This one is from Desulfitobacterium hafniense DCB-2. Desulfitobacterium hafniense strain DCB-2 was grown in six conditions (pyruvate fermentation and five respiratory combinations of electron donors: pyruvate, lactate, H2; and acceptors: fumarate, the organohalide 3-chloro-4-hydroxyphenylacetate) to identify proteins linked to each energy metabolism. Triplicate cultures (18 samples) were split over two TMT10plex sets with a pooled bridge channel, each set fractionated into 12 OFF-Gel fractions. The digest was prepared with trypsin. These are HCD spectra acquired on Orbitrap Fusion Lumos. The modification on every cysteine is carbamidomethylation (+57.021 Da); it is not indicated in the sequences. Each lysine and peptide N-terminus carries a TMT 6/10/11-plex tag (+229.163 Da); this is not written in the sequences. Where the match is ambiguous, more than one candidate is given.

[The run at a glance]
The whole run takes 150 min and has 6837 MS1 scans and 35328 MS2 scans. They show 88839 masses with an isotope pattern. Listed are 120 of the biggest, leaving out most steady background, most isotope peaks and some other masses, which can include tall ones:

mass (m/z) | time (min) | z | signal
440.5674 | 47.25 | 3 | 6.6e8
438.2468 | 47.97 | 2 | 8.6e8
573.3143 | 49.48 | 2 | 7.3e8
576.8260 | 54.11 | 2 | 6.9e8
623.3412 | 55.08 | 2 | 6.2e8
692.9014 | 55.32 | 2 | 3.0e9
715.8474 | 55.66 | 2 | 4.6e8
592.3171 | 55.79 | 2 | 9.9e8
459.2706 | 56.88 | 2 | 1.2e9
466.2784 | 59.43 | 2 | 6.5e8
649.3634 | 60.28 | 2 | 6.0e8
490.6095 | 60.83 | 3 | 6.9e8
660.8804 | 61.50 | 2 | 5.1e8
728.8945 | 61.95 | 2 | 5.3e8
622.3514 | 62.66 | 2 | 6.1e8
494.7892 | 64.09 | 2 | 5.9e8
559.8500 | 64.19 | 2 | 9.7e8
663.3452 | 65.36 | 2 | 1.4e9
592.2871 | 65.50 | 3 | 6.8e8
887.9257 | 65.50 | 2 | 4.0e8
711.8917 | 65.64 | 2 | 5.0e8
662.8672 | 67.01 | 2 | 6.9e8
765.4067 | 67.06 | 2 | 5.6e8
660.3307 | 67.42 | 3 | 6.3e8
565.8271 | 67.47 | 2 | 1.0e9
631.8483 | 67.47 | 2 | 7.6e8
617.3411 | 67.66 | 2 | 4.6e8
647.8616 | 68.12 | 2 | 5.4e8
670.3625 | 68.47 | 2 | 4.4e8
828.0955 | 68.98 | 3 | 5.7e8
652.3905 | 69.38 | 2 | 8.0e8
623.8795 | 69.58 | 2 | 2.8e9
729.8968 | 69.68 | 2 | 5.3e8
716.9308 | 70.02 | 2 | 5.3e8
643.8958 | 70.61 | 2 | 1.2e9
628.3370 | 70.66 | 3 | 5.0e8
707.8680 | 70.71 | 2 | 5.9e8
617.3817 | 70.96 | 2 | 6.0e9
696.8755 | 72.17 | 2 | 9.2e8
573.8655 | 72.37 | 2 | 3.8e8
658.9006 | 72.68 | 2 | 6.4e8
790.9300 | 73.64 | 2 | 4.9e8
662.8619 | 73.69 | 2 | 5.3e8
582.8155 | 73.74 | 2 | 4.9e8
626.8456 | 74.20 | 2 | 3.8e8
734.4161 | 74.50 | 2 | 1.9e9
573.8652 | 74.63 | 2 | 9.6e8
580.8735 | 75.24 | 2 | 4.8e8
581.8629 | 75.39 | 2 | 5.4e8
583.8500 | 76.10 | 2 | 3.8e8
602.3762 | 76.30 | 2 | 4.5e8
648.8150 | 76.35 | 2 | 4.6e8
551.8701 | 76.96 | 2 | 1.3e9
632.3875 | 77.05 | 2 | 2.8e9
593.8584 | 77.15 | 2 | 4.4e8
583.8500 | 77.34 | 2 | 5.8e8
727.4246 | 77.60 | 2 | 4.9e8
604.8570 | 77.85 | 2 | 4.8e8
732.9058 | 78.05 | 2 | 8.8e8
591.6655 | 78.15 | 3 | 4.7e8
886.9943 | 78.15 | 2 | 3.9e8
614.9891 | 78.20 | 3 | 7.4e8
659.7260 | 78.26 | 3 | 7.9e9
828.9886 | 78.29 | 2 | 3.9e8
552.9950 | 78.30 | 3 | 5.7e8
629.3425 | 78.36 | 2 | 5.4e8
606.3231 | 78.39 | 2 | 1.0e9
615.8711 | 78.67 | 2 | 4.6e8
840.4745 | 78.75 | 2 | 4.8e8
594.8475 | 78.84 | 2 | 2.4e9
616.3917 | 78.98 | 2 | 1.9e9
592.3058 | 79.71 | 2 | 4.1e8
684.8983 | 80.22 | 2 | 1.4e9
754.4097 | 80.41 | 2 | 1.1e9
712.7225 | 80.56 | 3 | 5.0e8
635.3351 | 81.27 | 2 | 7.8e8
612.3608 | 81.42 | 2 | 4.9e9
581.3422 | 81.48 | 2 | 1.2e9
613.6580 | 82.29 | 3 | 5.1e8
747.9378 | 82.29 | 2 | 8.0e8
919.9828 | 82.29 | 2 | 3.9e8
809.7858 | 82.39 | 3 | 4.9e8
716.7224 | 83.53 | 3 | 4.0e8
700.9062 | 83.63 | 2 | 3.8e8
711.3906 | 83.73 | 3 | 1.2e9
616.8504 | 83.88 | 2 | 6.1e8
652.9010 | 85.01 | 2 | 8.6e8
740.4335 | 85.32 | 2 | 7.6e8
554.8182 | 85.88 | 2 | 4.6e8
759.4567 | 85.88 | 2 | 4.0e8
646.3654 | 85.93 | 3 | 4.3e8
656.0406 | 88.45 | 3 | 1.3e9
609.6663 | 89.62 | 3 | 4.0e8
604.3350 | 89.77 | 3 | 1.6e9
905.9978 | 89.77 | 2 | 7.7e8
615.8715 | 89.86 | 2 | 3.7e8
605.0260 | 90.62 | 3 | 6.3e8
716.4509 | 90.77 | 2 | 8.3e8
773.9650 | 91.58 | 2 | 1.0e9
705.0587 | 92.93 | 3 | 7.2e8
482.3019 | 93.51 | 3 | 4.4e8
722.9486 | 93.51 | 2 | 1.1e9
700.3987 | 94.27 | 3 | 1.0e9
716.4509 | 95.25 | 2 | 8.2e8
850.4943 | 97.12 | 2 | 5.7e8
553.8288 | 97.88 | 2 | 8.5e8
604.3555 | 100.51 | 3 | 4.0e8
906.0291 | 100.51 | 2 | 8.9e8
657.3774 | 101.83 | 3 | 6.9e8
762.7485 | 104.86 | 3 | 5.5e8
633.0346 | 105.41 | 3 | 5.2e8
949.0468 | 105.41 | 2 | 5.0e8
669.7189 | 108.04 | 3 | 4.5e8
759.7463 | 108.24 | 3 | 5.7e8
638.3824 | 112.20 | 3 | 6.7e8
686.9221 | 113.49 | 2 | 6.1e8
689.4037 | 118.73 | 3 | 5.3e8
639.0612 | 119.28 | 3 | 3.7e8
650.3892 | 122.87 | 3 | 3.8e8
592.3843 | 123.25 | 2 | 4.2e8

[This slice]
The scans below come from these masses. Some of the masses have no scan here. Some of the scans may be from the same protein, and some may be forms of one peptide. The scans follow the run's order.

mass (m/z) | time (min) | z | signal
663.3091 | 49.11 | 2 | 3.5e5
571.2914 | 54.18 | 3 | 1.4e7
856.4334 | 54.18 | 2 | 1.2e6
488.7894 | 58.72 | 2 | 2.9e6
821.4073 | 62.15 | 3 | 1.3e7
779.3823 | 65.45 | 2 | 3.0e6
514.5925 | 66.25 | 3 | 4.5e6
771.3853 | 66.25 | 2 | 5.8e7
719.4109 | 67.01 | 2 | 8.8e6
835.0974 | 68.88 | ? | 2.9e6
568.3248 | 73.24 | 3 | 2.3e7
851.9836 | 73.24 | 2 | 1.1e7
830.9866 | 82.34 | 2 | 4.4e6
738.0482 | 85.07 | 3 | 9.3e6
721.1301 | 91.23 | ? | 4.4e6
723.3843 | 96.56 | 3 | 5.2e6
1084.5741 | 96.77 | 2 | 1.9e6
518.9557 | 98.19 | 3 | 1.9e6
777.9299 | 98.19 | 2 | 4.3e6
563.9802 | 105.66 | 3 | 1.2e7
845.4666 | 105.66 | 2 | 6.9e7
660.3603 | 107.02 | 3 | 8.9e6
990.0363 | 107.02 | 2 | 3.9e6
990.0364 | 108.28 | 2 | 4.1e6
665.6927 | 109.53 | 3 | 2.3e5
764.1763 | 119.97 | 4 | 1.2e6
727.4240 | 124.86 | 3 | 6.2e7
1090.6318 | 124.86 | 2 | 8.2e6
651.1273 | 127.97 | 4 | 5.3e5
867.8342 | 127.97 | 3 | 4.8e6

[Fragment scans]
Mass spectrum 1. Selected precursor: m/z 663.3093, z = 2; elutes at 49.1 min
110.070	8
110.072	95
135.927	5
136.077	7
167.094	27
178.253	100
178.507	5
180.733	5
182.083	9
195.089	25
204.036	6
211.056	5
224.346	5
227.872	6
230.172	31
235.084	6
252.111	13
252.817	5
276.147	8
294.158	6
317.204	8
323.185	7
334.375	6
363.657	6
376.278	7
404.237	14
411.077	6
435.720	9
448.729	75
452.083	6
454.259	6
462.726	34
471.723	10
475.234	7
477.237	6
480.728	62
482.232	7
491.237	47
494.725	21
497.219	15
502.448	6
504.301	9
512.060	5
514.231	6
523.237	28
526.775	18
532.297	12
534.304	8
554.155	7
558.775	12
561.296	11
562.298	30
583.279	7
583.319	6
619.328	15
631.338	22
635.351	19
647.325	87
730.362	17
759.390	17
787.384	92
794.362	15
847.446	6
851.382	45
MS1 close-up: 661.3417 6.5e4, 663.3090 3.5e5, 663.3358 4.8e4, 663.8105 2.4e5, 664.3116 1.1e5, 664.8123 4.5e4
Peptide call: SSQDM(ox)GHGVY
Probability correct: 0.99
Protein: Chemotaxis protein CheA (Dhaf_4155, B8FTS1)
Annotation: 182.083 (y1) | 475.234 (y4) | 317.204 (b1) | 404.237 (b2) | 532.297 (b3) | 647.325 (b4) | 794.362 (b5) | 851.382 (b6) | 494.725 (b7²⁺) | 523.237 (b8²⁺) | 730.362 (b5-CH4SO) | 787.384 (b6-CH4SO) | 514.231 (b8-H2O²⁺) | 504.301 (a3) | 619.328 (a4) | 252.111 (internal GHG) | 294.158 (internal HGV) | 110.072 (H immonium) | 136.077 (Y immonium) | 230.172 (tag ion)

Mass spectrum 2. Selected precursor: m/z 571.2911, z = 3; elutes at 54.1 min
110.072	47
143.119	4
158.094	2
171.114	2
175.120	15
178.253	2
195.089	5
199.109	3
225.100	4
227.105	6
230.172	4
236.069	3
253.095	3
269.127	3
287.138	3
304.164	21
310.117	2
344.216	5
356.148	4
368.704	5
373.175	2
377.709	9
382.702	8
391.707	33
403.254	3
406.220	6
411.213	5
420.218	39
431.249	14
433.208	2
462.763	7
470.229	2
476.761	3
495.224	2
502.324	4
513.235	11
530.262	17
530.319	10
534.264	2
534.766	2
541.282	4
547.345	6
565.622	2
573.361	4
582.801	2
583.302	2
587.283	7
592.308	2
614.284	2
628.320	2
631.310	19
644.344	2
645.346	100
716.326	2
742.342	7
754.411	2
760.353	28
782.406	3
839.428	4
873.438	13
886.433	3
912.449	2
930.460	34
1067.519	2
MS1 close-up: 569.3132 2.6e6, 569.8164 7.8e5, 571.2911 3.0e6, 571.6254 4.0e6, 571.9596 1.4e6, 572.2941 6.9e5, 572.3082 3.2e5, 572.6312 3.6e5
Peptide call: NSVDHGIETPEER
Probability correct: 0.99
Protein: Chemotaxis protein CheA (Dhaf_4155, B8FTS1)
Annotation: 175.120 (y1) | 304.164 (y2) | 433.208 (y3) | 530.262 (y4) | 631.310 (y5) | 760.353 (y6) | 873.438 (y7) | 930.460 (y8) | 1067.519 (y9) | 534.264 (y9²⁺) | 344.216 (b1) | 431.249 (b2) | 530.319 (b3) | 645.346 (b4) | 782.406 (b5) | 391.707 (b5²⁺) | 839.428 (b6) | 420.218 (b6²⁺) | 476.761 (b7²⁺) | 541.282 (b8²⁺) | 158.094 (y1-NH3) | 287.138 (y2-NH3) | 513.235 (y4-NH3) | 614.284 (y5-NH3) | 742.342 (y6-H2O) | 912.449 (y8-H2O) | 628.320 (b4-NH3) | 382.702 (b5-H2O²⁺) | 411.213 (b6-H2O²⁺) | 582.801 (b9-H2O²⁺) | 403.254 (a2) | 502.324 (a3) | 754.411 (a5) | 143.119 (internal GI-CO) | 171.114 (internal GI) | 195.089 (internal HG) | 199.109 (internal TP) | 225.100 (internal DH-CO) | 227.105 (internal PE) | 253.095 (internal DH) | 310.117 (internal DHG) | 356.148 (internal PEE) | 110.072 (H immonium) | 230.172 (tag ion) | 534.766 (y9²⁺ 13C) | 583.302 (b9-H2O²⁺ 13C)

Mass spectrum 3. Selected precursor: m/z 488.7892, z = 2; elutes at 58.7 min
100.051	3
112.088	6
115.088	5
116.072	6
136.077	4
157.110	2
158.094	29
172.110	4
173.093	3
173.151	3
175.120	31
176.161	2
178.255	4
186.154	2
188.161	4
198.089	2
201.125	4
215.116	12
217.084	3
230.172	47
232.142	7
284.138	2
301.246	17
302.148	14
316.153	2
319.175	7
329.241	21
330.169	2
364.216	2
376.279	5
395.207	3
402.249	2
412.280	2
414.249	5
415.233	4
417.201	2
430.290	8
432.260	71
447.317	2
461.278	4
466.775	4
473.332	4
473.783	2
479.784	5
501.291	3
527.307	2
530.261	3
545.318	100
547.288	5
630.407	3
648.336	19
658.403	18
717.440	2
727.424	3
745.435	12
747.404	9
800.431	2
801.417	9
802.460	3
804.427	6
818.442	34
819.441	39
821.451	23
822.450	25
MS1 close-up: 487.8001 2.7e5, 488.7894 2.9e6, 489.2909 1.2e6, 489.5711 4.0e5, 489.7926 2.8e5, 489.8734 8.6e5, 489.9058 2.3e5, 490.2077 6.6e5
Peptide call: VTDISGR
Probability correct: 0.99
Protein: Chemotaxis protein CheA (Dhaf_4155, B8FTS1)
Annotation: 175.120 (y1) | 232.142 (y2) | 319.175 (y3) | 432.260 (y4) | 547.288 (y5) | 648.336 (y6) | 329.241 (b1) | 430.290 (b2) | 545.318 (b3) | 658.403 (b4) | 745.435 (b5) | 802.460 (b6) | 157.110 (y1-H2O) | 158.094 (y1-NH3) | 215.116 (y2-NH3) | 302.148 (y3-NH3) | 414.249 (y4-H2O) | 415.233 (y4-NH3) | 530.261 (y5-NH3) | 412.280 (b2-H2O) | 527.307 (b3-H2O) | 727.424 (b5-H2O) | 301.246 (a1) | 630.407 (a4) | 717.440 (a5) | 479.784 (p-H2O²⁺) | 201.125 (internal IS) | 217.084 (internal TD) | 316.153 (internal DIS) | 330.169 (internal TDI) | 417.201 (internal TDIS) | 112.088 (R-NH3 immonium) | 230.172 (tag ion)

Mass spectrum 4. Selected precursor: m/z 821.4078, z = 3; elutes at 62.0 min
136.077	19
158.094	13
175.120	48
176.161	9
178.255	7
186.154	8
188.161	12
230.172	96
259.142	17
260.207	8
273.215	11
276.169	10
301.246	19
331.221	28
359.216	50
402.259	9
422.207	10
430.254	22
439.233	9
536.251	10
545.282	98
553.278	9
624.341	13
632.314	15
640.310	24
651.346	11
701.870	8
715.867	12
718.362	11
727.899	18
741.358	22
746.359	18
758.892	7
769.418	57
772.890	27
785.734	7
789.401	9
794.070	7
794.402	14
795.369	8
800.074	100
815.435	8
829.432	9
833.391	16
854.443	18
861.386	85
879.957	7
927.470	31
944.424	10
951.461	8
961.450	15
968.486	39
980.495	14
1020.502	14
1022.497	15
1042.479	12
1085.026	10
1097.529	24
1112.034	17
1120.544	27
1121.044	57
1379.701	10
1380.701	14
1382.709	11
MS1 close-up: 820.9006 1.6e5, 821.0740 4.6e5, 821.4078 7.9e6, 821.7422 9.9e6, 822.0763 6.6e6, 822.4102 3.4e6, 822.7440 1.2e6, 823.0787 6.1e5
Peptide call: EADSNDM(ox)KENLTSNYTR
Probability correct: 0.99
Protein: Chemotaxis protein CheA (Dhaf_4155, B8FTS1)
Annotation: 175.120 (y1) | 276.169 (y2) | 439.233 (y3) | 553.278 (y4) | 640.310 (y5) | 741.358 (y6) | 854.443 (y7) | 968.486 (y8) | 1097.529 (y9) | 727.899 (y10²⁺) | 359.216 (b1) | 430.254 (b2) | 545.282 (b3) | 632.314 (b4) | 746.359 (b5) | 861.386 (b6) | 158.094 (y1-NH3) | 259.142 (y2-NH3) | 422.207 (y3-NH3) | 536.251 (y4-NH3) | 951.461 (y8-NH3) | 944.424 (b7-CH4SO) | 1085.026 (b15-H2O²⁺) | 331.221 (a1) | 402.259 (a2) | 718.362 (a5) | 833.391 (a6) | 800.074 (p-CH4SO³⁺) | 136.077 (Y immonium) | 230.172 (tag ion)

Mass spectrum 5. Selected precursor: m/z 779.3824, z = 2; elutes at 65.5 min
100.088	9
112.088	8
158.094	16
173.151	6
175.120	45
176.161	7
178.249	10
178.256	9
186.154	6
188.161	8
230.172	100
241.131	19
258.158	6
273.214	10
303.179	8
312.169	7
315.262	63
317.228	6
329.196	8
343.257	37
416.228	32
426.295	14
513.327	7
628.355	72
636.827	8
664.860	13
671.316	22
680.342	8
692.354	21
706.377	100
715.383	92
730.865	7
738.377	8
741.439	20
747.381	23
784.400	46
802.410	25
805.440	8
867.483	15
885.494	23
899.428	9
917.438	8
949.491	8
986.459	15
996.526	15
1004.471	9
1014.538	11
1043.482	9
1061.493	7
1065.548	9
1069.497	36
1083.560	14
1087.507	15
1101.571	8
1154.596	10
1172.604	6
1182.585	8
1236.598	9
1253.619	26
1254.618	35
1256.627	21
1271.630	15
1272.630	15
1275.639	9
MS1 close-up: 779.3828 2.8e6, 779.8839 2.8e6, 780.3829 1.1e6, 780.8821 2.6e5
Peptide call: LM(diox)SDLQESAM(ox)R
Probability correct: 0.30
Protein: Chemotaxis protein CheA (Dhaf_4155, B8FTS1), if the peptide is right
Annotation: 175.120 (y1) | 343.257 (b1) | 949.491 (b6) | 1236.598 (b9) | 158.094 (y1-NH3) | 258.158 (y2-CH4SO) | 329.196 (y3-CH4SO) | 416.228 (y4-CH4SO) | 1061.493 (b7-NH3) | 315.262 (a1) | 747.381 (p-CH4SO²⁺) | 112.088 (R-NH3 immonium) | 230.172 (tag ion)

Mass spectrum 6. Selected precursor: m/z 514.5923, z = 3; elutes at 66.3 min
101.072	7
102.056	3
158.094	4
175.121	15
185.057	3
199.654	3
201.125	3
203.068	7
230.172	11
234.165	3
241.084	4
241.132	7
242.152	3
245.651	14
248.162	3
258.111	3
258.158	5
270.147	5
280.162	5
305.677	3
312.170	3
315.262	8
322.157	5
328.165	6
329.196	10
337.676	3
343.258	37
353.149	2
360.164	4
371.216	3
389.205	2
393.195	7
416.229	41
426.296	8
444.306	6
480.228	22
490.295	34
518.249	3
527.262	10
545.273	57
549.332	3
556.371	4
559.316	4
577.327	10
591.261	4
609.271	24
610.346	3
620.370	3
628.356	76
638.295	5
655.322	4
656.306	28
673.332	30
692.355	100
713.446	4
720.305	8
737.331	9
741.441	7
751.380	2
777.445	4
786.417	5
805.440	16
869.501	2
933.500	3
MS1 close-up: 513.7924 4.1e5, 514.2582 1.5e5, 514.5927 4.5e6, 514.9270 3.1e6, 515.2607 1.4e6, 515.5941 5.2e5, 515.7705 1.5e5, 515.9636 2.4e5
Peptide call: LM(ox)SDLQESAM(ox)R
Probability correct: 0.99
Protein: Chemotaxis protein CheA (Dhaf_4155, B8FTS1)
Annotation: 175.121 (y1) | 322.157 (y2) | 393.195 (y3) | 480.228 (y4) | 609.271 (y5) | 737.331 (y6) | 343.258 (b1) | 490.295 (b2) | 577.327 (b3) | 692.355 (b4) | 805.440 (b5) | 933.500 (b6) | 158.094 (y1-NH3) | 258.158 (y2-CH4SO) | 329.196 (y3-CH4SO) | 416.229 (y4-CH4SO) | 545.273 (y5-CH4SO) | 591.261 (y5-H2O) | 673.332 (y6-CH4SO) | 720.305 (y6-NH3) | 360.164 (y6-H2O²⁺) | 786.417 (y7-CH4SO) | 426.296 (b2-CH4SO) | 559.316 (b3-H2O) | 628.356 (b4-CH4SO) | 741.441 (b5-CH4SO) | 869.501 (b6-CH4SO) | 315.262 (a1) | 549.332 (a3) | 777.445 (a5) | 185.057 (internal SD-H2O) | 203.068 (internal SD) | 242.152 (internal LQ) | 258.111 (internal QE) | 101.072 (Q immonium) | 102.056 (E immonium) | 230.172 (tag ion)

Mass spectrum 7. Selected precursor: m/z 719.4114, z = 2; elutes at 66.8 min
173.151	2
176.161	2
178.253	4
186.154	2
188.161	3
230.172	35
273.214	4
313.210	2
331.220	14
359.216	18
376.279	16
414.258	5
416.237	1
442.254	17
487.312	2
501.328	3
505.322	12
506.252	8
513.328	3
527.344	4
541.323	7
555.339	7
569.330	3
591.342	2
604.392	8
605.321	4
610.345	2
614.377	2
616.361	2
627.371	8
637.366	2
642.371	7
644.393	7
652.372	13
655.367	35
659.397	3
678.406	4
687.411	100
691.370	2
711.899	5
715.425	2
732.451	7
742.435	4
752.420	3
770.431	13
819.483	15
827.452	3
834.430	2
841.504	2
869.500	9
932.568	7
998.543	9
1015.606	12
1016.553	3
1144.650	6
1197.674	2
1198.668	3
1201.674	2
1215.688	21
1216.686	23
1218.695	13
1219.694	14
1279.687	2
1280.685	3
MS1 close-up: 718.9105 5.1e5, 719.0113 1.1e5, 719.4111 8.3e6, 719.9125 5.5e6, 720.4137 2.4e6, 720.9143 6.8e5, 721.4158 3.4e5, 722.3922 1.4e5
Peptide call: EM(ox)LSQVEK
Probability correct: 0.99
Protein: Chemotaxis protein CheA (Dhaf_4155, B8FTS1)
Annotation: 376.279 (y1) | 505.322 (y2) | 604.392 (y3) | 732.451 (y4) | 819.483 (y5) | 932.568 (y6) | 359.216 (b1) | 506.252 (b2) | 834.430 (b5) | 487.312 (y2-H2O) | 715.425 (y4-NH3) | 1015.606 (y7-CH4SO) | 442.254 (b2-CH4SO) | 555.339 (b3-CH4SO) | 642.371 (b4-CH4SO) | 770.431 (b5-CH4SO) | 869.500 (b6-CH4SO) | 998.543 (b7-CH4SO) | 331.220 (a1) | 591.342 (a3) | 687.411 (p-CH4SO²⁺) | 230.172 (tag ion)

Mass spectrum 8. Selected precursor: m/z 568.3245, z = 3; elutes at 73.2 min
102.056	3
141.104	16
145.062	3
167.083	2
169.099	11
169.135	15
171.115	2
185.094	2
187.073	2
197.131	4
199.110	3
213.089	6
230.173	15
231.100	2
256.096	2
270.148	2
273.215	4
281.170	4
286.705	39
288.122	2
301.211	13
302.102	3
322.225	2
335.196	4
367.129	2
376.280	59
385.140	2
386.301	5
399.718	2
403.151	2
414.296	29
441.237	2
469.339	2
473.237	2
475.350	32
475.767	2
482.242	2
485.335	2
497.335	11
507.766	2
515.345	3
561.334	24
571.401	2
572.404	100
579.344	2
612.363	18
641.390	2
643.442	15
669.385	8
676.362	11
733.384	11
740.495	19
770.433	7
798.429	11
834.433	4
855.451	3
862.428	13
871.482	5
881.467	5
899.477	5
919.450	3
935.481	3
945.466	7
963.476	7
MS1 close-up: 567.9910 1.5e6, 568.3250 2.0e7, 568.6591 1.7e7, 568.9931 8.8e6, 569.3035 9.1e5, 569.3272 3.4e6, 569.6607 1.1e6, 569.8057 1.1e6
Peptide call: ALM(ox)N(deam)GETPAPVK
Probability correct: 0.50
Close rivals: AIM(ox)N(deam)GETPAPVK - 0.50
The sequence fits with Ile and with Leu.
Protein: Chemotaxis protein CheA (Dhaf_4155, B8FTS1)
Annotation (first sequence): 376.280 (y1) | 475.350 (y2) | 572.404 (y3) | 286.705 (y3²⁺) | 643.442 (y4) | 322.225 (y4²⁺) | 740.495 (y5) | 301.211 (b1) | 414.296 (b2) | 561.334 (b3) | 676.362 (b4) | 733.384 (b5) | 862.428 (b6) | 963.476 (b7) | 497.335 (b3-CH4SO) | 612.363 (b4-CH4SO) | 669.385 (b5-CH4SO) | 798.429 (b6-CH4SO) | 899.477 (b7-CH4SO) | 945.466 (b7-H2O) | 273.215 (a1) | 386.301 (a2) | 834.433 (a6) | 935.481 (a7) | 141.104 (internal PA-CO) | 169.099 (internal PA) | 169.135 (internal PV-CO) | 171.115 (internal TP-CO) | 187.073 (internal GE) | 197.131 (internal PV) | 199.110 (internal TP) | 213.089 (internal ET-H2O) | 231.100 (internal ET) | 270.148 (internal TPA) | 288.122 (internal GET) | 302.102 (internal N(deam)GE) | 403.151 (internal N(deam)GET) | 102.056 (E immonium) | 230.173 (tag ion)

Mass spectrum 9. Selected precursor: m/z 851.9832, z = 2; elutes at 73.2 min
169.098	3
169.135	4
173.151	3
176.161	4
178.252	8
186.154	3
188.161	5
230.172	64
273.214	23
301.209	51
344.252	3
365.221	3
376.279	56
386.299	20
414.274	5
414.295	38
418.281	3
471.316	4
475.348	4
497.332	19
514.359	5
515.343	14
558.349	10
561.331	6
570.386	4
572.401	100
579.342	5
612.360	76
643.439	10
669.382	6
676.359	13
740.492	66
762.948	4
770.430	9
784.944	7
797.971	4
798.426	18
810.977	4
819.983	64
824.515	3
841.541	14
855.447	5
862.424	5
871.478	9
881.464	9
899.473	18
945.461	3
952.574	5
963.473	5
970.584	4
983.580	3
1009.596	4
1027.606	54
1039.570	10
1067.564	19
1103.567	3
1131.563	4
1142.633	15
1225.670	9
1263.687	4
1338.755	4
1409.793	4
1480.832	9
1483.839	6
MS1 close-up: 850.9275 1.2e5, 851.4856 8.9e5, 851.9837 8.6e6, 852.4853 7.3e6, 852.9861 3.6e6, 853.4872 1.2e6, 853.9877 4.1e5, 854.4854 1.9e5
Peptide call: ALM(ox)N(deam)GETPAPVK
Probability correct: 0.50
Close rivals: AIM(ox)N(deam)GETPAPVK - 0.50
The sequence fits with Ile and with Leu.
Protein: Chemotaxis protein CheA (Dhaf_4155, B8FTS1)
Annotation (first sequence): 376.279 (y1) | 475.348 (y2) | 572.401 (y3) | 643.439 (y4) | 740.492 (y5) | 841.541 (y6) | 970.584 (y7) | 1027.606 (y8) | 1142.633 (y9) | 301.209 (b1) | 414.295 (b2) | 561.331 (b3) | 676.359 (b4) | 862.424 (b6) | 963.473 (b7) | 1131.563 (b9) | 824.515 (y6-NH3) | 952.574 (y7-H2O) | 1009.596 (y8-H2O) | 1225.670 (y10-CH4SO) | 1338.755 (y11-CH4SO) | 497.332 (b3-CH4SO) | 612.360 (b4-CH4SO) | 669.382 (b5-CH4SO) | 798.426 (b6-CH4SO) | 899.473 (b7-CH4SO) | 945.461 (b7-H2O) | 1067.564 (b9-CH4SO) | 1263.687 (b11-CH4SO) | 273.214 (a1) | 386.299 (a2) | 1103.567 (a9) | 819.983 (p-CH4SO²⁺) | 169.098 (internal PA) | 365.221 (internal PAPV) | 230.172 (tag ion)

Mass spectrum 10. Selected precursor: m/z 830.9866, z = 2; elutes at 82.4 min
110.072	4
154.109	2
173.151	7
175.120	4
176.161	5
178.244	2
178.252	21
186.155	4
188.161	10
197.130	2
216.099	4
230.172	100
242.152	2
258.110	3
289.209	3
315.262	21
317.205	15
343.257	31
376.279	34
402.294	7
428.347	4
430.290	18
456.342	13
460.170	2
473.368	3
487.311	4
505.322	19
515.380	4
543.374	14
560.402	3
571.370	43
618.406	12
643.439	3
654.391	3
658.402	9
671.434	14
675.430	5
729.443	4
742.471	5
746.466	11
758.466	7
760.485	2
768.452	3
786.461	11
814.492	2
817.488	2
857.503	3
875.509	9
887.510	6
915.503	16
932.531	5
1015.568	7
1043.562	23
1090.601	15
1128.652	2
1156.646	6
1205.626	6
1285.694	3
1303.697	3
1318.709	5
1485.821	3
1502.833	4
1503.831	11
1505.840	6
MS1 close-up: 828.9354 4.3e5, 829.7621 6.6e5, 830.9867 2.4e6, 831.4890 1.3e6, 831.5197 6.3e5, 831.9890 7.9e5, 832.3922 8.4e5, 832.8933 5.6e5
Peptide call: LLDSQEQIEK
Probability correct: 0.99
Protein: Chemotaxis protein CheA (Dhaf_4155, B8FTS1)
Annotation: 376.279 (y1) | 505.322 (y2) | 618.406 (y3) | 746.466 (y4) | 875.509 (y5) | 1090.601 (y7) | 1205.626 (y8) | 1318.709 (y9) | 343.257 (b1) | 456.342 (b2) | 571.370 (b3) | 658.402 (b4) | 786.461 (b5) | 915.503 (b6) | 1043.562 (b7) | 1156.646 (b8) | 1285.694 (b9) | 487.311 (y2-H2O) | 729.443 (y4-NH3) | 857.503 (y5-H2O) | 768.452 (b5-H2O) | 315.262 (a1) | 428.347 (a2) | 543.374 (a3) | 758.466 (a5) | 887.510 (a6) | 1015.568 (a7) | 1128.652 (a8) | 216.099 (internal SQ) | 242.152 (internal QI) | 258.110 (internal QE) | 460.170 (internal DSQE) | 230.172 (tag ion)

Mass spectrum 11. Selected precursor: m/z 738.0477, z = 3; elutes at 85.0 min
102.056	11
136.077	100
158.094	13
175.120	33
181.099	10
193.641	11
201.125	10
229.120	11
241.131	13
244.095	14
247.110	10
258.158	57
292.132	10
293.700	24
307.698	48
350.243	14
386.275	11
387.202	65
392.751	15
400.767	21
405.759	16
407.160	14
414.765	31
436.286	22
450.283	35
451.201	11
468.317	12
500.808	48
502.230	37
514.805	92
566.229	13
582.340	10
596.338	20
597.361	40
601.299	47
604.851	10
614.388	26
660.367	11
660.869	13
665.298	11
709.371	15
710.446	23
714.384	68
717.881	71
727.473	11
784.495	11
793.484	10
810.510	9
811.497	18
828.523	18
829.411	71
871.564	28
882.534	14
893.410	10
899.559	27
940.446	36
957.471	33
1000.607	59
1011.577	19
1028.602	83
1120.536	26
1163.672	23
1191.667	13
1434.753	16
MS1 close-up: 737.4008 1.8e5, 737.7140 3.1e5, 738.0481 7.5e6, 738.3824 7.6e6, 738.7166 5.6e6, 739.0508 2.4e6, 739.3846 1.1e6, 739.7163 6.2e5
Peptide call: RVEITAEYQDLVDEM(ox)R
Probability correct: 0.99
Protein: Chemotaxis protein CheA (Dhaf_4155, B8FTS1)
Annotation: 175.120 (y1) | 451.201 (y3) | 566.229 (y4) | 665.298 (y5) | 893.410 (y7) | 386.275 (b1) | 193.641 (b1²⁺) | 614.388 (b3) | 307.698 (b3²⁺) | 727.473 (b4) | 828.523 (b5) | 414.765 (b5²⁺) | 899.559 (b6) | 450.283 (b6²⁺) | 1028.602 (b7) | 514.805 (b7²⁺) | 1191.667 (b8) | 596.338 (b8²⁺) | 660.367 (b9²⁺) | 1434.753 (b10) | 717.881 (b10²⁺) | 158.094 (y1-NH3) | 258.158 (y2-CH4SO) | 387.202 (y3-CH4SO) | 601.299 (y5-CH4SO) | 714.384 (y6-CH4SO) | 829.411 (y7-CH4SO) | 957.471 (y8-CH4SO) | 502.230 (y8-H2O²⁺) | 1120.536 (y9-CH4SO) | 468.317 (b2-NH3) | 597.361 (b3-NH3) | 710.446 (b4-NH3) | 810.510 (b5-H2O) | 811.497 (b5-NH3) | 405.759 (b5-H2O²⁺) | 882.534 (b6-NH3) | 1011.577 (b7-NH3) | 709.371 (b10-NH3²⁺) | 871.564 (a6) | 1000.607 (a7) | 1163.672 (a8) | 201.125 (internal VE-CO) | 229.120 (internal VE) | 244.095 (internal QD) | 292.132 (internal YQ) | 407.160 (internal YQD) | 102.056 (E immonium) | 136.077 (Y immonium) | 660.869 (b9²⁺ 13C)

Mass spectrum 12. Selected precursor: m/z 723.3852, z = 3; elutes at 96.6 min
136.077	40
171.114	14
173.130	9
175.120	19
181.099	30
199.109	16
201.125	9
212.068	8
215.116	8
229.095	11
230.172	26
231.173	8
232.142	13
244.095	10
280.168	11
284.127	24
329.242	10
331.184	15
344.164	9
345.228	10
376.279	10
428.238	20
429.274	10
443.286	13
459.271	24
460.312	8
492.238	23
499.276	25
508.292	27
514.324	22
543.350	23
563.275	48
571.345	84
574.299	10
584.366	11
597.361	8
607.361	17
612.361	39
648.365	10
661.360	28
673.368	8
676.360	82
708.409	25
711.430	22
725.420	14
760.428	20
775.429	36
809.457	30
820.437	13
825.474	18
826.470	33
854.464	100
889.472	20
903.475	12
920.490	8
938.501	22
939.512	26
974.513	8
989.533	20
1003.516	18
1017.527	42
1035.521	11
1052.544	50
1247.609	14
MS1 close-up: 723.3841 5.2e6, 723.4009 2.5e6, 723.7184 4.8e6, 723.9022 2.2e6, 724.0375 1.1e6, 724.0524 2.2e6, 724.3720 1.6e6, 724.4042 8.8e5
Peptide call: M(ox)DALVNNLNETTVYLGR
Probability correct: 0.99
Protein: Chemotaxis protein CheA (Dhaf_4155, B8FTS1)
Annotation: 175.120 (y1) | 232.142 (y2) | 345.228 (y3) | 508.292 (y4) | 607.361 (y5) | 708.409 (y6) | 809.457 (y7) | 938.501 (y8) | 1052.544 (y9) | 492.238 (b2) | 563.275 (b3) | 676.360 (b4) | 775.429 (b5) | 889.472 (b6) | 1003.516 (b7) | 215.116 (y2-NH3) | 920.490 (y8-H2O) | 1035.521 (y9-NH3) | 428.238 (b2-CH4SO) | 499.276 (b3-CH4SO) | 612.361 (b4-CH4SO) | 711.430 (b5-CH4SO) | 825.474 (b6-CH4SO) | 939.512 (b7-CH4SO) | 648.365 (a4) | 136.077 (Y immonium) | 230.172 (tag ion) | 231.173 (tag ion 13C)

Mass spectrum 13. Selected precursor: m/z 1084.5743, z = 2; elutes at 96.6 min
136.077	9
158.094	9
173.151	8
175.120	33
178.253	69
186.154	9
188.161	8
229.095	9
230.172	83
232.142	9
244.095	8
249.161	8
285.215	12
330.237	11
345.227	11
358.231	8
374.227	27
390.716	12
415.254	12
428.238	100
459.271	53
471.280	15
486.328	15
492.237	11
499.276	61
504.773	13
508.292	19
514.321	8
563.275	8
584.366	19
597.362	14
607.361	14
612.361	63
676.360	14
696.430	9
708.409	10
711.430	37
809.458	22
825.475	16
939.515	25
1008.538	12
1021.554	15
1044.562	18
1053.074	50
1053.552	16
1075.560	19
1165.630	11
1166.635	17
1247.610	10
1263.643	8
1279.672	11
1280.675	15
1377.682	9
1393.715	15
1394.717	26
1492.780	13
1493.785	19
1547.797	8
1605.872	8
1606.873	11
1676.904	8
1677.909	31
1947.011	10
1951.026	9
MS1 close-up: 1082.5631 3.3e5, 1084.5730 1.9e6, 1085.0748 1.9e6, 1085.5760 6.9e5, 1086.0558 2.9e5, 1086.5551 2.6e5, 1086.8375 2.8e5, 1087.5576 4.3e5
The same neutral mass as scan 12, at another charge and at about the same time. Recurring here: scan 12's b4, y1, y2, y3, y4, y5, y6 and y7.
Peptide call: M(ox)DALVNNLNETTVYLGR
Probability correct: 0.99
Protein: Chemotaxis protein CheA (Dhaf_4155, B8FTS1)
Annotation: 175.120 (y1) | 232.142 (y2) | 345.227 (y3) | 508.292 (y4) | 607.361 (y5) | 708.409 (y6) | 809.458 (y7) | 1165.630 (y10) | 1279.672 (y11) | 1393.715 (y12) | 1492.780 (y13) | 1605.872 (y14) | 1676.904 (y15) | 492.237 (b2) | 563.275 (b3) | 676.360 (b4) | 158.094 (y1-NH3) | 428.238 (b2-CH4SO) | 499.276 (b3-CH4SO) | 612.361 (b4-CH4SO) | 711.430 (b5-CH4SO) | 825.475 (b6-CH4SO) | 939.515 (b7-CH4SO) | 1075.560 (p-H2O²⁺) | 136.077 (Y immonium) | 230.172 (tag ion) | 1280.675 (y11 13C) | 1394.717 (y12 13C) | 1493.785 (y13 13C) | 1606.873 (y14 13C)

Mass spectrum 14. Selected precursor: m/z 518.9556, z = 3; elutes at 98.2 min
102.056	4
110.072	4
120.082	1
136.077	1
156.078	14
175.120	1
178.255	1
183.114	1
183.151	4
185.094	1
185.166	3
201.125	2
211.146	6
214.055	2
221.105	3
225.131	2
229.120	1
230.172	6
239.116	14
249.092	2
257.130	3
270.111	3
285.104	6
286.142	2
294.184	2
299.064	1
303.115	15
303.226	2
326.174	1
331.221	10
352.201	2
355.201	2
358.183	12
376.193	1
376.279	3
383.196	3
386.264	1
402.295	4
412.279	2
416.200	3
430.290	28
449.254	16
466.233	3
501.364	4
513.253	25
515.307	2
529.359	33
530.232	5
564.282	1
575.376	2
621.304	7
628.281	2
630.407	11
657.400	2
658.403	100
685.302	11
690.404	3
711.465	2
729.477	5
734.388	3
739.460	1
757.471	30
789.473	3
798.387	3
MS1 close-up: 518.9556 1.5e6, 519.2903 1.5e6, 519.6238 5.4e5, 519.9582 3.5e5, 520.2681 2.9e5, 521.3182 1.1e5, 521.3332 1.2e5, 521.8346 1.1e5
Peptide call: TVVEVIGDPLM(ox)H
Probability correct: 0.99
Protein: Chemotaxis protein CheA (Dhaf_4155, B8FTS1)
Annotation: 156.078 (y1) | 303.115 (y2) | 416.200 (y3) | 513.253 (y4) | 257.130 (y4²⁺) | 628.281 (y5) | 685.302 (y6) | 798.387 (y7) | 331.221 (b1) | 430.290 (b2) | 529.359 (b3) | 658.403 (b4) | 757.471 (b5) | 239.116 (y2-CH4SO) | 285.104 (y2-H2O) | 352.201 (y3-CH4SO) | 449.254 (y4-CH4SO) | 225.131 (y4-CH4SO²⁺) | 564.282 (y5-CH4SO) | 621.304 (y6-CH4SO) | 734.388 (y7-CH4SO) | 412.279 (b2-H2O) | 739.460 (b5-H2O) | 303.226 (a1) | 402.295 (a2) | 501.364 (a3) | 630.407 (a4) | 729.477 (a5) | 183.151 (internal PL-CO) | 201.125 (internal VE-CO) | 211.146 (internal PL) | 229.120 (internal VE) | 270.111 (internal GDP) | 286.142 (internal IGD) | 326.174 (internal DPL) | 358.183 (internal PLM(ox)) | 383.196 (internal IGDP) | 102.056 (E immonium) | 110.072 (H immonium) | 230.172 (tag ion)

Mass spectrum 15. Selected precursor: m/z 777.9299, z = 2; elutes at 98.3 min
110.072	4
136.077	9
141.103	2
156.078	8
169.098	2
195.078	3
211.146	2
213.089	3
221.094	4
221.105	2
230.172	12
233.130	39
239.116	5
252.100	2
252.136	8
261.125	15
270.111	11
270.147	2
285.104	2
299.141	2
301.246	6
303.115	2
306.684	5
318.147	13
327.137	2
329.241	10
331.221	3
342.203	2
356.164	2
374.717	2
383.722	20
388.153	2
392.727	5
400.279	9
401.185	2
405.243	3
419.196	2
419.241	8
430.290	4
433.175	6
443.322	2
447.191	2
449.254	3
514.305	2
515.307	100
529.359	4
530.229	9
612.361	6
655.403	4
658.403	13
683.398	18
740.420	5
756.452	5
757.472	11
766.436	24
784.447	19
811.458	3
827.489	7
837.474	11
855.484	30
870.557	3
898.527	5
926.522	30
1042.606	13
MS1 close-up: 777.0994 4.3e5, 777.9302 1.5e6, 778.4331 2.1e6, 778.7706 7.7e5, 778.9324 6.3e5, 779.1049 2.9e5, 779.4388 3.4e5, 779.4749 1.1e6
The same neutral mass as scan 14, in a different charge state and at about the same time. Shared peaks include scan 14's b1, b2, b3, b4, b5, y1 and y2.
Peptide call: TVVEVIGDPLM(ox)H
Probability correct: 0.90
Protein: Chemotaxis protein CheA (Dhaf_4155, B8FTS1)
Annotation: 156.078 (y1) | 303.115 (y2) | 331.221 (b1) | 430.290 (b2) | 529.359 (b3) | 658.403 (b4) | 757.472 (b5) | 870.557 (b6) | 1042.606 (b8) | 239.116 (y2-CH4SO) | 285.104 (y2-H2O) | 449.254 (y4-CH4SO) | 110.072 (H immonium) | 230.172 (tag ion)

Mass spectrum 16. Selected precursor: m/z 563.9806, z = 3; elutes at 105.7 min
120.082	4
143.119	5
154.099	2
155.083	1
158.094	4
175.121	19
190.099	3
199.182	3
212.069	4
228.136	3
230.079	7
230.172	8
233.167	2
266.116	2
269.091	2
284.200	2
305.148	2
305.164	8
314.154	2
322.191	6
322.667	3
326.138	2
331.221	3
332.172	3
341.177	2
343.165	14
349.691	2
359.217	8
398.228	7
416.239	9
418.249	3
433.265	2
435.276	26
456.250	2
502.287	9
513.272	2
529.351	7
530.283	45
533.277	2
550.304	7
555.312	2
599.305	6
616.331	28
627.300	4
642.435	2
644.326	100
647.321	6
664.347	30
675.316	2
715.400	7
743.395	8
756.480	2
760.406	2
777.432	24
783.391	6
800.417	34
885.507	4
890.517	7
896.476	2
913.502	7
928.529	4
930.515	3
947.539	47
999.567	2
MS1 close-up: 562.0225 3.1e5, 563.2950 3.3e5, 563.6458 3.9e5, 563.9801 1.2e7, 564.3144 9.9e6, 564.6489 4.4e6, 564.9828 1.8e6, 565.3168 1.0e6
Peptide call: EGNNVGLINDLFR
Probability correct: 0.99
Protein: Chemotaxis protein CheA (Dhaf_4155, B8FTS1)
Annotation: 175.121 (y1) | 322.191 (y2) | 435.276 (y3) | 550.304 (y4) | 664.347 (y5) | 777.432 (y6) | 890.517 (y7) | 947.539 (y8) | 359.217 (b1) | 416.239 (b2) | 530.283 (b3) | 644.326 (b4) | 743.395 (b5) | 800.417 (b6) | 913.502 (b7) | 158.094 (y1-NH3) | 305.164 (y2-NH3) | 418.249 (y3-NH3) | 533.277 (y4-NH3) | 647.321 (y5-NH3) | 760.406 (y6-NH3) | 930.515 (y8-NH3) | 398.228 (b2-H2O) | 627.300 (b4-NH3) | 783.391 (b6-NH3) | 896.476 (b7-NH3) | 331.221 (a1) | 502.287 (a3) | 616.331 (a4) | 715.400 (a5) | 885.507 (a7) | 228.136 (internal IN) | 230.079 (internal ND) | 284.200 (internal GLI) | 343.165 (internal IND) | 456.250 (internal LIND) | 120.082 (F immonium) | 230.172 (tag ion)

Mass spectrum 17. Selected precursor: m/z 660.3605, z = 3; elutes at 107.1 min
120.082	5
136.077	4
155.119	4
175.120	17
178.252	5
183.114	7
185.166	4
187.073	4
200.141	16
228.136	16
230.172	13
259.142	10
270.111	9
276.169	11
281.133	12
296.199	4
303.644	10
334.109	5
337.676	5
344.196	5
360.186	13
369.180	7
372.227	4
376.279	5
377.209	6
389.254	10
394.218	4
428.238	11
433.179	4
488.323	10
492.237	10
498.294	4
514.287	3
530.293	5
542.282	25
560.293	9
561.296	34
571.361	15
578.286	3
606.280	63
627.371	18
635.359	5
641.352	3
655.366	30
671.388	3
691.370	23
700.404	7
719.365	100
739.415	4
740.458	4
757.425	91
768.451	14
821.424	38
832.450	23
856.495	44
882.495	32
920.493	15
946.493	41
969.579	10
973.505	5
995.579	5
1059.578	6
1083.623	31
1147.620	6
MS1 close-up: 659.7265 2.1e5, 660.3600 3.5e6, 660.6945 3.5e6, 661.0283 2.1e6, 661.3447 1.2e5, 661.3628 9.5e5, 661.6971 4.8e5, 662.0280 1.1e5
Peptide call: M(ox)DNLINLVGEM(ox)VITR
Probability correct: 0.99
Protein: Chemotaxis protein CheA (Dhaf_4155, B8FTS1)
Annotation: 175.120 (y1) | 276.169 (y2) | 389.254 (y3) | 488.323 (y4) | 635.359 (y5) | 821.424 (y7) | 920.493 (y8) | 1147.620 (y10) | 377.209 (b1) | 492.237 (b2) | 606.280 (b3) | 719.365 (b4) | 832.450 (b5) | 946.493 (b6) | 1059.578 (b7) | 259.142 (y2-NH3) | 372.227 (y3-NH3) | 571.361 (y5-CH4SO) | 700.404 (y6-CH4SO) | 757.425 (y7-CH4SO) | 856.495 (y8-CH4SO) | 969.579 (y9-CH4SO) | 1083.623 (y10-CH4SO) | 428.238 (b2-CH4SO) | 542.282 (b3-CH4SO) | 655.366 (b4-CH4SO) | 768.451 (b5-CH4SO) | 882.495 (b6-CH4SO) | 995.579 (b7-CH4SO) | 578.286 (a3) | 691.370 (a4) | 334.109 (internal GEM(ox)) | 433.179 (internal VGEM(ox)) | 230.172 (tag ion)

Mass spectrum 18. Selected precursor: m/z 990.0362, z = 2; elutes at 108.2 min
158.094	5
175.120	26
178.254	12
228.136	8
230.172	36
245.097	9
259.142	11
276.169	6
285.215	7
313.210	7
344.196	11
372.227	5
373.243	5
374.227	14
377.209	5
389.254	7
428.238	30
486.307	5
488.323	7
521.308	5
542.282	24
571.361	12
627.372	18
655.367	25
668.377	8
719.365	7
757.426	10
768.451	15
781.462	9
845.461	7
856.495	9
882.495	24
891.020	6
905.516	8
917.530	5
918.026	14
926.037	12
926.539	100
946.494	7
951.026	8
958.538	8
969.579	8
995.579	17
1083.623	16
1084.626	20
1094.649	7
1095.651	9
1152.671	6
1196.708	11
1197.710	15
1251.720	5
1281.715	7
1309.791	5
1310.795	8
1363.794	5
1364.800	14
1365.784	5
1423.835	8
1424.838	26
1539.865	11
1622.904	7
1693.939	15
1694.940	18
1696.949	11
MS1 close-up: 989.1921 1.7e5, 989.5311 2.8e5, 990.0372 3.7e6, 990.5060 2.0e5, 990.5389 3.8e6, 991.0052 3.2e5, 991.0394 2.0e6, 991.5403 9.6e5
Same neutral mass as scan 17, in a different charge state. Shared peaks include that scan's b1, b4, b6, y1, y2, y3 and y4.
Peptide call: M(ox)DNLINLVGEM(ox)VITR
Probability correct: 0.90
Protein: Chemotaxis protein CheA (Dhaf_4155, B8FTS1)
Annotation: 175.120 (y1) | 276.169 (y2) | 389.254 (y3) | 488.323 (y4) | 377.209 (b1) | 719.365 (b4) | 946.494 (b6) | 158.094 (y1-NH3) | 259.142 (y2-NH3) | 372.227 (y3-NH3) | 571.361 (y5-CH4SO) | 757.426 (y7-CH4SO) | 856.495 (y8-CH4SO) | 969.579 (y9-CH4SO) | 1083.623 (y10-CH4SO) | 1196.708 (y11-CH4SO) | 1309.791 (y12-CH4SO) | 1423.835 (y13-CH4SO) | 428.238 (b2-CH4SO) | 542.282 (b3-CH4SO) | 655.367 (b4-CH4SO) | 768.451 (b5-CH4SO) | 882.495 (b6-CH4SO) | 995.579 (b7-CH4SO) | 1094.649 (b8-CH4SO) | 230.172 (tag ion) | 1084.626 (y10-CH4SO 13C) | 1095.651 (b8-CH4SO 13C) | 1197.710 (y11-CH4SO 13C)

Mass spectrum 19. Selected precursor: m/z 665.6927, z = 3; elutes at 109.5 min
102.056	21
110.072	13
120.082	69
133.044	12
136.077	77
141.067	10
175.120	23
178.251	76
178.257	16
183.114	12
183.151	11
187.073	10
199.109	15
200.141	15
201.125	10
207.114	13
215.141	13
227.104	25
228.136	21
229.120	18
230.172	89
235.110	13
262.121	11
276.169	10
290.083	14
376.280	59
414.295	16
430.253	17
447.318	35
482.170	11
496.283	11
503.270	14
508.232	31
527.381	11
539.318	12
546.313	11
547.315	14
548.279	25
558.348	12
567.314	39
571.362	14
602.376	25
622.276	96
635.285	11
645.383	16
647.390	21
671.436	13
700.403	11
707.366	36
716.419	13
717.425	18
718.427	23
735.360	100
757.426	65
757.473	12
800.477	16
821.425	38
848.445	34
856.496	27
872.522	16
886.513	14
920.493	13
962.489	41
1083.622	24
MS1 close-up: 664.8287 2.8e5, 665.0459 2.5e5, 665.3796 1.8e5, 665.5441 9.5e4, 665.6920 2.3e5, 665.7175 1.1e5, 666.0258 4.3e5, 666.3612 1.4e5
Compared with scan 17, the neutral mass is about 16.00 Da heavier. Shared peaks include that scan's y1, y2, y7 and y8. Moved by the same mass: scan 17's b2 to 508.232, b3 to 622.276, b4 to 735.360, b5 to 848.445, b6 to 962.489.
Peptide call: M(diox)DNLINLVGEM(ox)VITR
Probability correct: 0.90
Protein: Chemotaxis protein CheA (Dhaf_4155, B8FTS1)
Annotation: 175.120 (y1) | 276.169 (y2) | 821.425 (y7) | 920.493 (y8) | 508.232 (b2) | 622.276 (b3) | 735.360 (b4) | 848.445 (b5) | 962.489 (b6) | 571.362 (y5-CH4SO) | 700.403 (y6-CH4SO) | 757.426 (y7-CH4SO) | 856.496 (y8-CH4SO) | 1083.622 (y10-CH4SO) | 707.366 (a4) | 102.056 (E immonium) | 230.172 (tag ion)

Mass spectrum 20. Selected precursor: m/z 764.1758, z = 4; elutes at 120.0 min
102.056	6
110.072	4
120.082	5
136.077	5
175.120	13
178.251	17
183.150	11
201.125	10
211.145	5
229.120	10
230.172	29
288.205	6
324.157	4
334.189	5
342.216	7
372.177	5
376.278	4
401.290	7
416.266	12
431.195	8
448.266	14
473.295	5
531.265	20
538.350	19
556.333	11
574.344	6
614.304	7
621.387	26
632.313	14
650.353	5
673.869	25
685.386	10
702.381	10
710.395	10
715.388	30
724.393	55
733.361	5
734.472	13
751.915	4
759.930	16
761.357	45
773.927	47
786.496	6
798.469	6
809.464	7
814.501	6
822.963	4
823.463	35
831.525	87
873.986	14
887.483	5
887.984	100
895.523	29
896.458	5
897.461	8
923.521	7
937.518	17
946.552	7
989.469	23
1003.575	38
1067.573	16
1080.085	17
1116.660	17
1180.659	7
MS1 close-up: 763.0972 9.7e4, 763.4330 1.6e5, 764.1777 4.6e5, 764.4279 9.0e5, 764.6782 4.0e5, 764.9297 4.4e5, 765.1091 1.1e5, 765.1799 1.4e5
Peptide call: GEDTELDKTVVEVIGDPLM(ox)HLIR
Probability correct: 0.99
Protein: Chemotaxis protein CheA (Dhaf_4155, B8FTS1)
Annotation: 175.120 (y1) | 288.205 (y2) | 401.290 (y3) | 538.350 (y4) | 685.386 (y5) | 798.469 (y6) | 895.523 (y7) | 448.266 (y7²⁺) | 1067.573 (y9) | 1180.659 (y10) | 531.265 (b3) | 632.313 (b4) | 761.357 (b5) | 989.469 (b7) | 673.869 (b8²⁺) | 724.393 (b9²⁺) | 773.927 (b10²⁺) | 823.463 (b11²⁺) | 887.984 (b12²⁺) | 937.518 (b13²⁺) | 1080.085 (b16²⁺) | 621.387 (y5-CH4SO) | 734.472 (y6-CH4SO) | 831.525 (y7-CH4SO) | 416.266 (y7-CH4SO²⁺) | 946.552 (y8-CH4SO) | 1003.575 (y9-CH4SO) | 1116.660 (y10-CH4SO) | 614.304 (b4-H2O) | 715.388 (b9-H2O²⁺) | 733.361 (a5) | 183.150 (internal PL-CO) | 201.125 (internal TV) | 211.145 (internal PL) | 229.120 (internal LD) | 473.295 (internal DK) | 556.333 (internal DKT-H2O) | 574.344 (internal DKT) | 102.056 (E immonium) | 110.072 (H immonium) | 230.172 (tag ion)

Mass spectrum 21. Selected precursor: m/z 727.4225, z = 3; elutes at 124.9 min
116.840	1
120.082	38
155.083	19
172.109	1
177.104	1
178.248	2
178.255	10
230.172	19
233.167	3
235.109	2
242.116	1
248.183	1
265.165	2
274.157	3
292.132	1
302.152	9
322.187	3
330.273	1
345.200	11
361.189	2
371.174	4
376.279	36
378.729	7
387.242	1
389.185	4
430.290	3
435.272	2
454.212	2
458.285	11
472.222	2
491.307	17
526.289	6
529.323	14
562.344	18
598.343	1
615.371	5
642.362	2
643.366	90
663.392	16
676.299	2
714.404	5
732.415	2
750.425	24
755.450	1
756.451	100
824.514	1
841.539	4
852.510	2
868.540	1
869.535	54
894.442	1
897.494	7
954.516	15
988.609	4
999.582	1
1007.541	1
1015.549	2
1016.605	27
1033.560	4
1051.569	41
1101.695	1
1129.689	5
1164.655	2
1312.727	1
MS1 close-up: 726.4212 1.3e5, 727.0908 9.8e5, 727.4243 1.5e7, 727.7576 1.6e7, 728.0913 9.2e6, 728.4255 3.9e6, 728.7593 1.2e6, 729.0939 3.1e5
Peptide call: DIANLIFLPGFSTADK
Probability correct: 0.99
Protein: Chemotaxis protein CheA (Dhaf_4155, B8FTS1)
Annotation: 376.279 (y1) | 491.307 (y2) | 562.344 (y3) | 663.392 (y4) | 750.425 (y5) | 897.494 (y6) | 954.516 (y7) | 1051.569 (y8) | 526.289 (y8²⁺) | 1164.655 (y9) | 345.200 (b1) | 458.285 (b2) | 529.323 (b3) | 643.366 (b4) | 756.451 (b5) | 869.535 (b6) | 1016.605 (b7) | 1129.689 (b8) | 732.415 (y5-H2O) | 1033.560 (y8-H2O) | 852.510 (b6-NH3) | 999.582 (b7-NH3) | 430.290 (a2) | 615.371 (a4) | 841.539 (a6) | 988.609 (a7) | 1101.695 (a8) | 155.083 (internal PG) | 235.109 (internal FS) | 292.132 (internal GFS) | 302.152 (internal PGF) | 389.185 (internal PGFS) | 120.082 (F immonium) | 230.172 (tag ion)

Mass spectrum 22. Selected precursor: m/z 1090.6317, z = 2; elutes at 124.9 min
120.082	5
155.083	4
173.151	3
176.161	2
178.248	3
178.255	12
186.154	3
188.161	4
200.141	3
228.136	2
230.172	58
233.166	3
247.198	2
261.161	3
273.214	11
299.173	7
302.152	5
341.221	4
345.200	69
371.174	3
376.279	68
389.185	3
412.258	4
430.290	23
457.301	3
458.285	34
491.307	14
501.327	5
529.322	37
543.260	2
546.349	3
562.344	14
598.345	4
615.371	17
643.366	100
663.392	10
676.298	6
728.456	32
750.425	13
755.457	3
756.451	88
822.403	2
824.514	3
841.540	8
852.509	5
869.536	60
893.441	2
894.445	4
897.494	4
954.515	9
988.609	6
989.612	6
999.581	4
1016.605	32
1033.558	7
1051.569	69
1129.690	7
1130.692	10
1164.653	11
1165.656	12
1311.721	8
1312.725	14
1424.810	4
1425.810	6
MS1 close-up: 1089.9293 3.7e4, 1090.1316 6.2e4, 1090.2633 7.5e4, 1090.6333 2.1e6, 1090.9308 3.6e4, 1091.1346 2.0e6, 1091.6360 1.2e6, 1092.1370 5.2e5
The same neutral mass as scan 21, at another charge and at about the same time. The peaks in common include that scan's y2, y3, y4, y5, y6, y7, y8 and y9.
Peptide call: DIANLIFLPGFSTADK
Probability correct: 0.99
Protein: Chemotaxis protein CheA (Dhaf_4155, B8FTS1)
Annotation: 376.279 (y1) | 491.307 (y2) | 562.344 (y3) | 663.392 (y4) | 750.425 (y5) | 897.494 (y6) | 954.515 (y7) | 1051.569 (y8) | 1164.653 (y9) | 1311.721 (y10) | 1424.810 (y11) | 345.200 (b1) | 458.285 (b2) | 529.322 (b3) | 643.366 (b4) | 756.451 (b5) | 869.536 (b6) | 1016.605 (b7) | 1129.690 (b8) | 1033.558 (y8-H2O) | 852.509 (b6-NH3) | 999.581 (b7-NH3) | 430.290 (a2) | 501.327 (a3) | 615.371 (a4) | 728.456 (a5) | 841.540 (a6) | 988.609 (a7) | 155.083 (internal PG) | 200.141 (internal NL-CO) | 228.136 (internal NL) | 233.166 (internal IF-CO) | 261.161 (internal IF) | 299.173 (internal IAN) | 302.152 (internal PGF) | 341.221 (internal NLI) | 389.185 (internal PGFS) | 412.258 (internal IANL) | 120.082 (F immonium) | 230.172 (tag ion) | 989.612 (a7 13C) | 1130.692 (b8 13C) | 1165.656 (y9 13C) | 1425.810 (y11 13C)

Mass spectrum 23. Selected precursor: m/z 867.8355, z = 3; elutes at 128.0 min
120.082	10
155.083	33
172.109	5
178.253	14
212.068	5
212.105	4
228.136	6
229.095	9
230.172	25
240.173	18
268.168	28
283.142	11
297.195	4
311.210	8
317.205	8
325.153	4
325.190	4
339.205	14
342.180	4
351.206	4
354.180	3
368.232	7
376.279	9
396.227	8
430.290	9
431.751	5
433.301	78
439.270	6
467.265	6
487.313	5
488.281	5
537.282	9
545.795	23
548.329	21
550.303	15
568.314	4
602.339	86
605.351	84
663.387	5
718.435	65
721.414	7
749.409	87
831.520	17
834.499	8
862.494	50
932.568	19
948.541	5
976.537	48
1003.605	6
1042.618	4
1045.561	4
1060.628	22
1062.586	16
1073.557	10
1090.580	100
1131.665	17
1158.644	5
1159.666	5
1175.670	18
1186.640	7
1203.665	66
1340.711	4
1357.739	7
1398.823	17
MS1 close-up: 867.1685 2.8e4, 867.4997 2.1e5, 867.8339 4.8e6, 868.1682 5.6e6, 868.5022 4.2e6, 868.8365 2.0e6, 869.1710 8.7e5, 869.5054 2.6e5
Peptide call: SLGDFLNNLPGIAGATILGDGK
Probability correct: 0.99
Protein: Chemotaxis protein CheA (Dhaf_4155, B8FTS1)
Annotation: 376.279 (y1) | 433.301 (y2) | 548.329 (y3) | 605.351 (y4) | 718.435 (y5) | 831.520 (y6) | 932.568 (y7) | 1003.605 (y8) | 1060.628 (y9) | 1131.665 (y10) | 1398.823 (y13) | 317.205 (b1) | 430.290 (b2) | 487.313 (b3) | 602.339 (b4) | 749.409 (b5) | 862.494 (b6) | 976.537 (b7) | 1090.580 (b8) | 1203.665 (b9) | 1357.739 (b11) | 351.206 (y5-NH3²⁺) | 1042.618 (y9-H2O) | 1073.557 (b8-NH3) | 1186.640 (b9-NH3) | 1340.711 (b11-NH3) | 721.414 (a5) | 834.499 (a6) | 948.541 (a7) | 1062.586 (a8) | 1175.670 (a9) | 155.083 (internal PG) | 228.136 (internal LN) | 229.095 (internal NN) | 268.168 (internal LPG) | 325.190 (internal NLP) | 339.205 (internal PGIA) | 342.180 (internal LNN) | 396.227 (internal PGIAG) | 467.265 (internal PGIAGA) | 120.082 (F immonium) | 230.172 (tag ion)

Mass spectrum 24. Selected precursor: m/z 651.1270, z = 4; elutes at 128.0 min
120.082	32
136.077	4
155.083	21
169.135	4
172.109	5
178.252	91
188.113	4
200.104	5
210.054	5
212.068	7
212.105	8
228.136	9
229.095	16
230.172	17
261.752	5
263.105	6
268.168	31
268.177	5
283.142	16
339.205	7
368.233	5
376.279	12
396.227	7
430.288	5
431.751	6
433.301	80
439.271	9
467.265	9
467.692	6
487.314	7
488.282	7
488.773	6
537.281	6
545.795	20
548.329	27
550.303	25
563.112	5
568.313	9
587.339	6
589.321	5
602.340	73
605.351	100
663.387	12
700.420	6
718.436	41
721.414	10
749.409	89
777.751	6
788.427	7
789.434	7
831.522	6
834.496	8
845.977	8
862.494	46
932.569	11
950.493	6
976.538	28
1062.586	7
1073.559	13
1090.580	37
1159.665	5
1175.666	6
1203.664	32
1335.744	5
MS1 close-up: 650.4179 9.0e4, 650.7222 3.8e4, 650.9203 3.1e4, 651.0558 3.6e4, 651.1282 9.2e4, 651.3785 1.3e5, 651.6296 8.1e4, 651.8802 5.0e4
The same neutral mass as scan 23, in a different charge state and at about the same time. Shared peaks include that scan's b9, y1, y2, y3, y4, y5, y6 and y7.
Peptide call: SLGDFLNNLPGIAGATILGDGK
Probability correct: 0.99
Protein: Chemotaxis protein CheA (Dhaf_4155, B8FTS1)
Annotation: 376.279 (y1) | 433.301 (y2) | 548.329 (y3) | 605.351 (y4) | 718.436 (y5) | 831.522 (y6) | 932.569 (y7) | 430.288 (b2) | 487.314 (b3) | 602.340 (b4) | 749.409 (b5) | 862.494 (b6) | 976.538 (b7) | 1090.580 (b8) | 1203.664 (b9) | 587.339 (y4-H2O) | 700.420 (y5-H2O) | 1073.559 (b8-NH3) | 721.414 (a5) | 834.496 (a6) | 1062.586 (a8) | 1175.666 (a9) | 155.083 (internal PG) | 200.104 (internal AGA) | 228.136 (internal LN) | 229.095 (internal NN) | 263.105 (internal DF) | 268.168 (internal LPG) | 339.205 (internal PGIA) | 396.227 (internal PGIAG) | 467.265 (internal PGIAGA) | 120.082 (F immonium) | 230.172 (tag ion)

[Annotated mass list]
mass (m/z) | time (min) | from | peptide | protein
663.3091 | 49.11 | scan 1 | SSQDM(ox)GHGVY | Chemotaxis protein CheA (B8FTS1)
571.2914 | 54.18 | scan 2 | NSVDHGIETPEER | Chemotaxis protein CheA (B8FTS1)
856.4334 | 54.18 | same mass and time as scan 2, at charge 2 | NSVDHGIETPEER | Chemotaxis protein CheA (B8FTS1)
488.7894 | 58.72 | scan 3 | VTDISGR | Chemotaxis protein CheA (B8FTS1)
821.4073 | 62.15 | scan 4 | EADSNDM(ox)KENLTSNYTR | Chemotaxis protein CheA (B8FTS1)
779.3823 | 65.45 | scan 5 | LM(diox)SDLQESAM(ox)R (only a guess) | Chemotaxis protein CheA (B8FTS1), if the peptide is right
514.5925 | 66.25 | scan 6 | LM(ox)SDLQESAM(ox)R | Chemotaxis protein CheA (B8FTS1)
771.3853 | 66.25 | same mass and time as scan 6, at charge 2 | LM(ox)SDLQESAM(ox)R | Chemotaxis protein CheA (B8FTS1)
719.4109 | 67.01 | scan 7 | EM(ox)LSQVEK | Chemotaxis protein CheA (B8FTS1)
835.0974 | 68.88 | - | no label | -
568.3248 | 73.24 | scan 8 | ALM(ox)N(deam)GETPAPVK (I or L uncertain) | Chemotaxis protein CheA (B8FTS1)
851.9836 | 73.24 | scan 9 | ALM(ox)N(deam)GETPAPVK (I or L uncertain) | Chemotaxis protein CheA (B8FTS1)
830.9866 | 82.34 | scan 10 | LLDSQEQIEK | Chemotaxis protein CheA (B8FTS1)
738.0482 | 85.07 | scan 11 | RVEITAEYQDLVDEM(ox)R | Chemotaxis protein CheA (B8FTS1)
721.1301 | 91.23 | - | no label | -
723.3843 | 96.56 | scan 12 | M(ox)DALVNNLNETTVYLGR | Chemotaxis protein CheA (B8FTS1)
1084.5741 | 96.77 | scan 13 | M(ox)DALVNNLNETTVYLGR | Chemotaxis protein CheA (B8FTS1)
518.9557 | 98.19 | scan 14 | TVVEVIGDPLM(ox)H | Chemotaxis protein CheA (B8FTS1)
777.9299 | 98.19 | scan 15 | TVVEVIGDPLM(ox)H | Chemotaxis protein CheA (B8FTS1)
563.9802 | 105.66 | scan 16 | EGNNVGLINDLFR | Chemotaxis protein CheA (B8FTS1)
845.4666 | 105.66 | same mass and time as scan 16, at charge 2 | EGNNVGLINDLFR | Chemotaxis protein CheA (B8FTS1)
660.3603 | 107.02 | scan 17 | M(ox)DNLINLVGEM(ox)VITR | Chemotaxis protein CheA (B8FTS1)
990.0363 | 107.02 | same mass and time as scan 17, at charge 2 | M(ox)DNLINLVGEM(ox)VITR | Chemotaxis protein CheA (B8FTS1)
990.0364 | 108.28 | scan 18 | M(ox)DNLINLVGEM(ox)VITR | Chemotaxis protein CheA (B8FTS1)
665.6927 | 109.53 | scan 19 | M(diox)DNLINLVGEM(ox)VITR | Chemotaxis protein CheA (B8FTS1)
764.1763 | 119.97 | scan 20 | GEDTELDKTVVEVIGDPLM(ox)HLIR | Chemotaxis protein CheA (B8FTS1)
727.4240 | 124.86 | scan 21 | DIANLIFLPGFSTADK | Chemotaxis protein CheA (B8FTS1)
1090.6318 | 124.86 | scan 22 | DIANLIFLPGFSTADK | Chemotaxis protein CheA (B8FTS1)
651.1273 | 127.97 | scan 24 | SLGDFLNNLPGIAGATILGDGK | Chemotaxis protein CheA (B8FTS1)
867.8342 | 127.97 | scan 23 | SLGDFLNNLPGIAGATILGDGK | Chemotaxis protein CheA (B8FTS1)

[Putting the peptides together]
- Scans 1, 2, 3, 4, 6, 7, 8, 9, 10, 11, 12, 13, 14, 15, 16, 17, 18, 19, 20, 21, 22, 23 and 24: 16 peptides of Chemotaxis protein CheA (Dhaf_4155, B8FTS1). These scans cover residues 21-30, 41-53, 108-160, 175-184, 345-359, 375-402, 436-471, 529-551 and 688-709 of its 729 residues. Scan 5 may belong here too.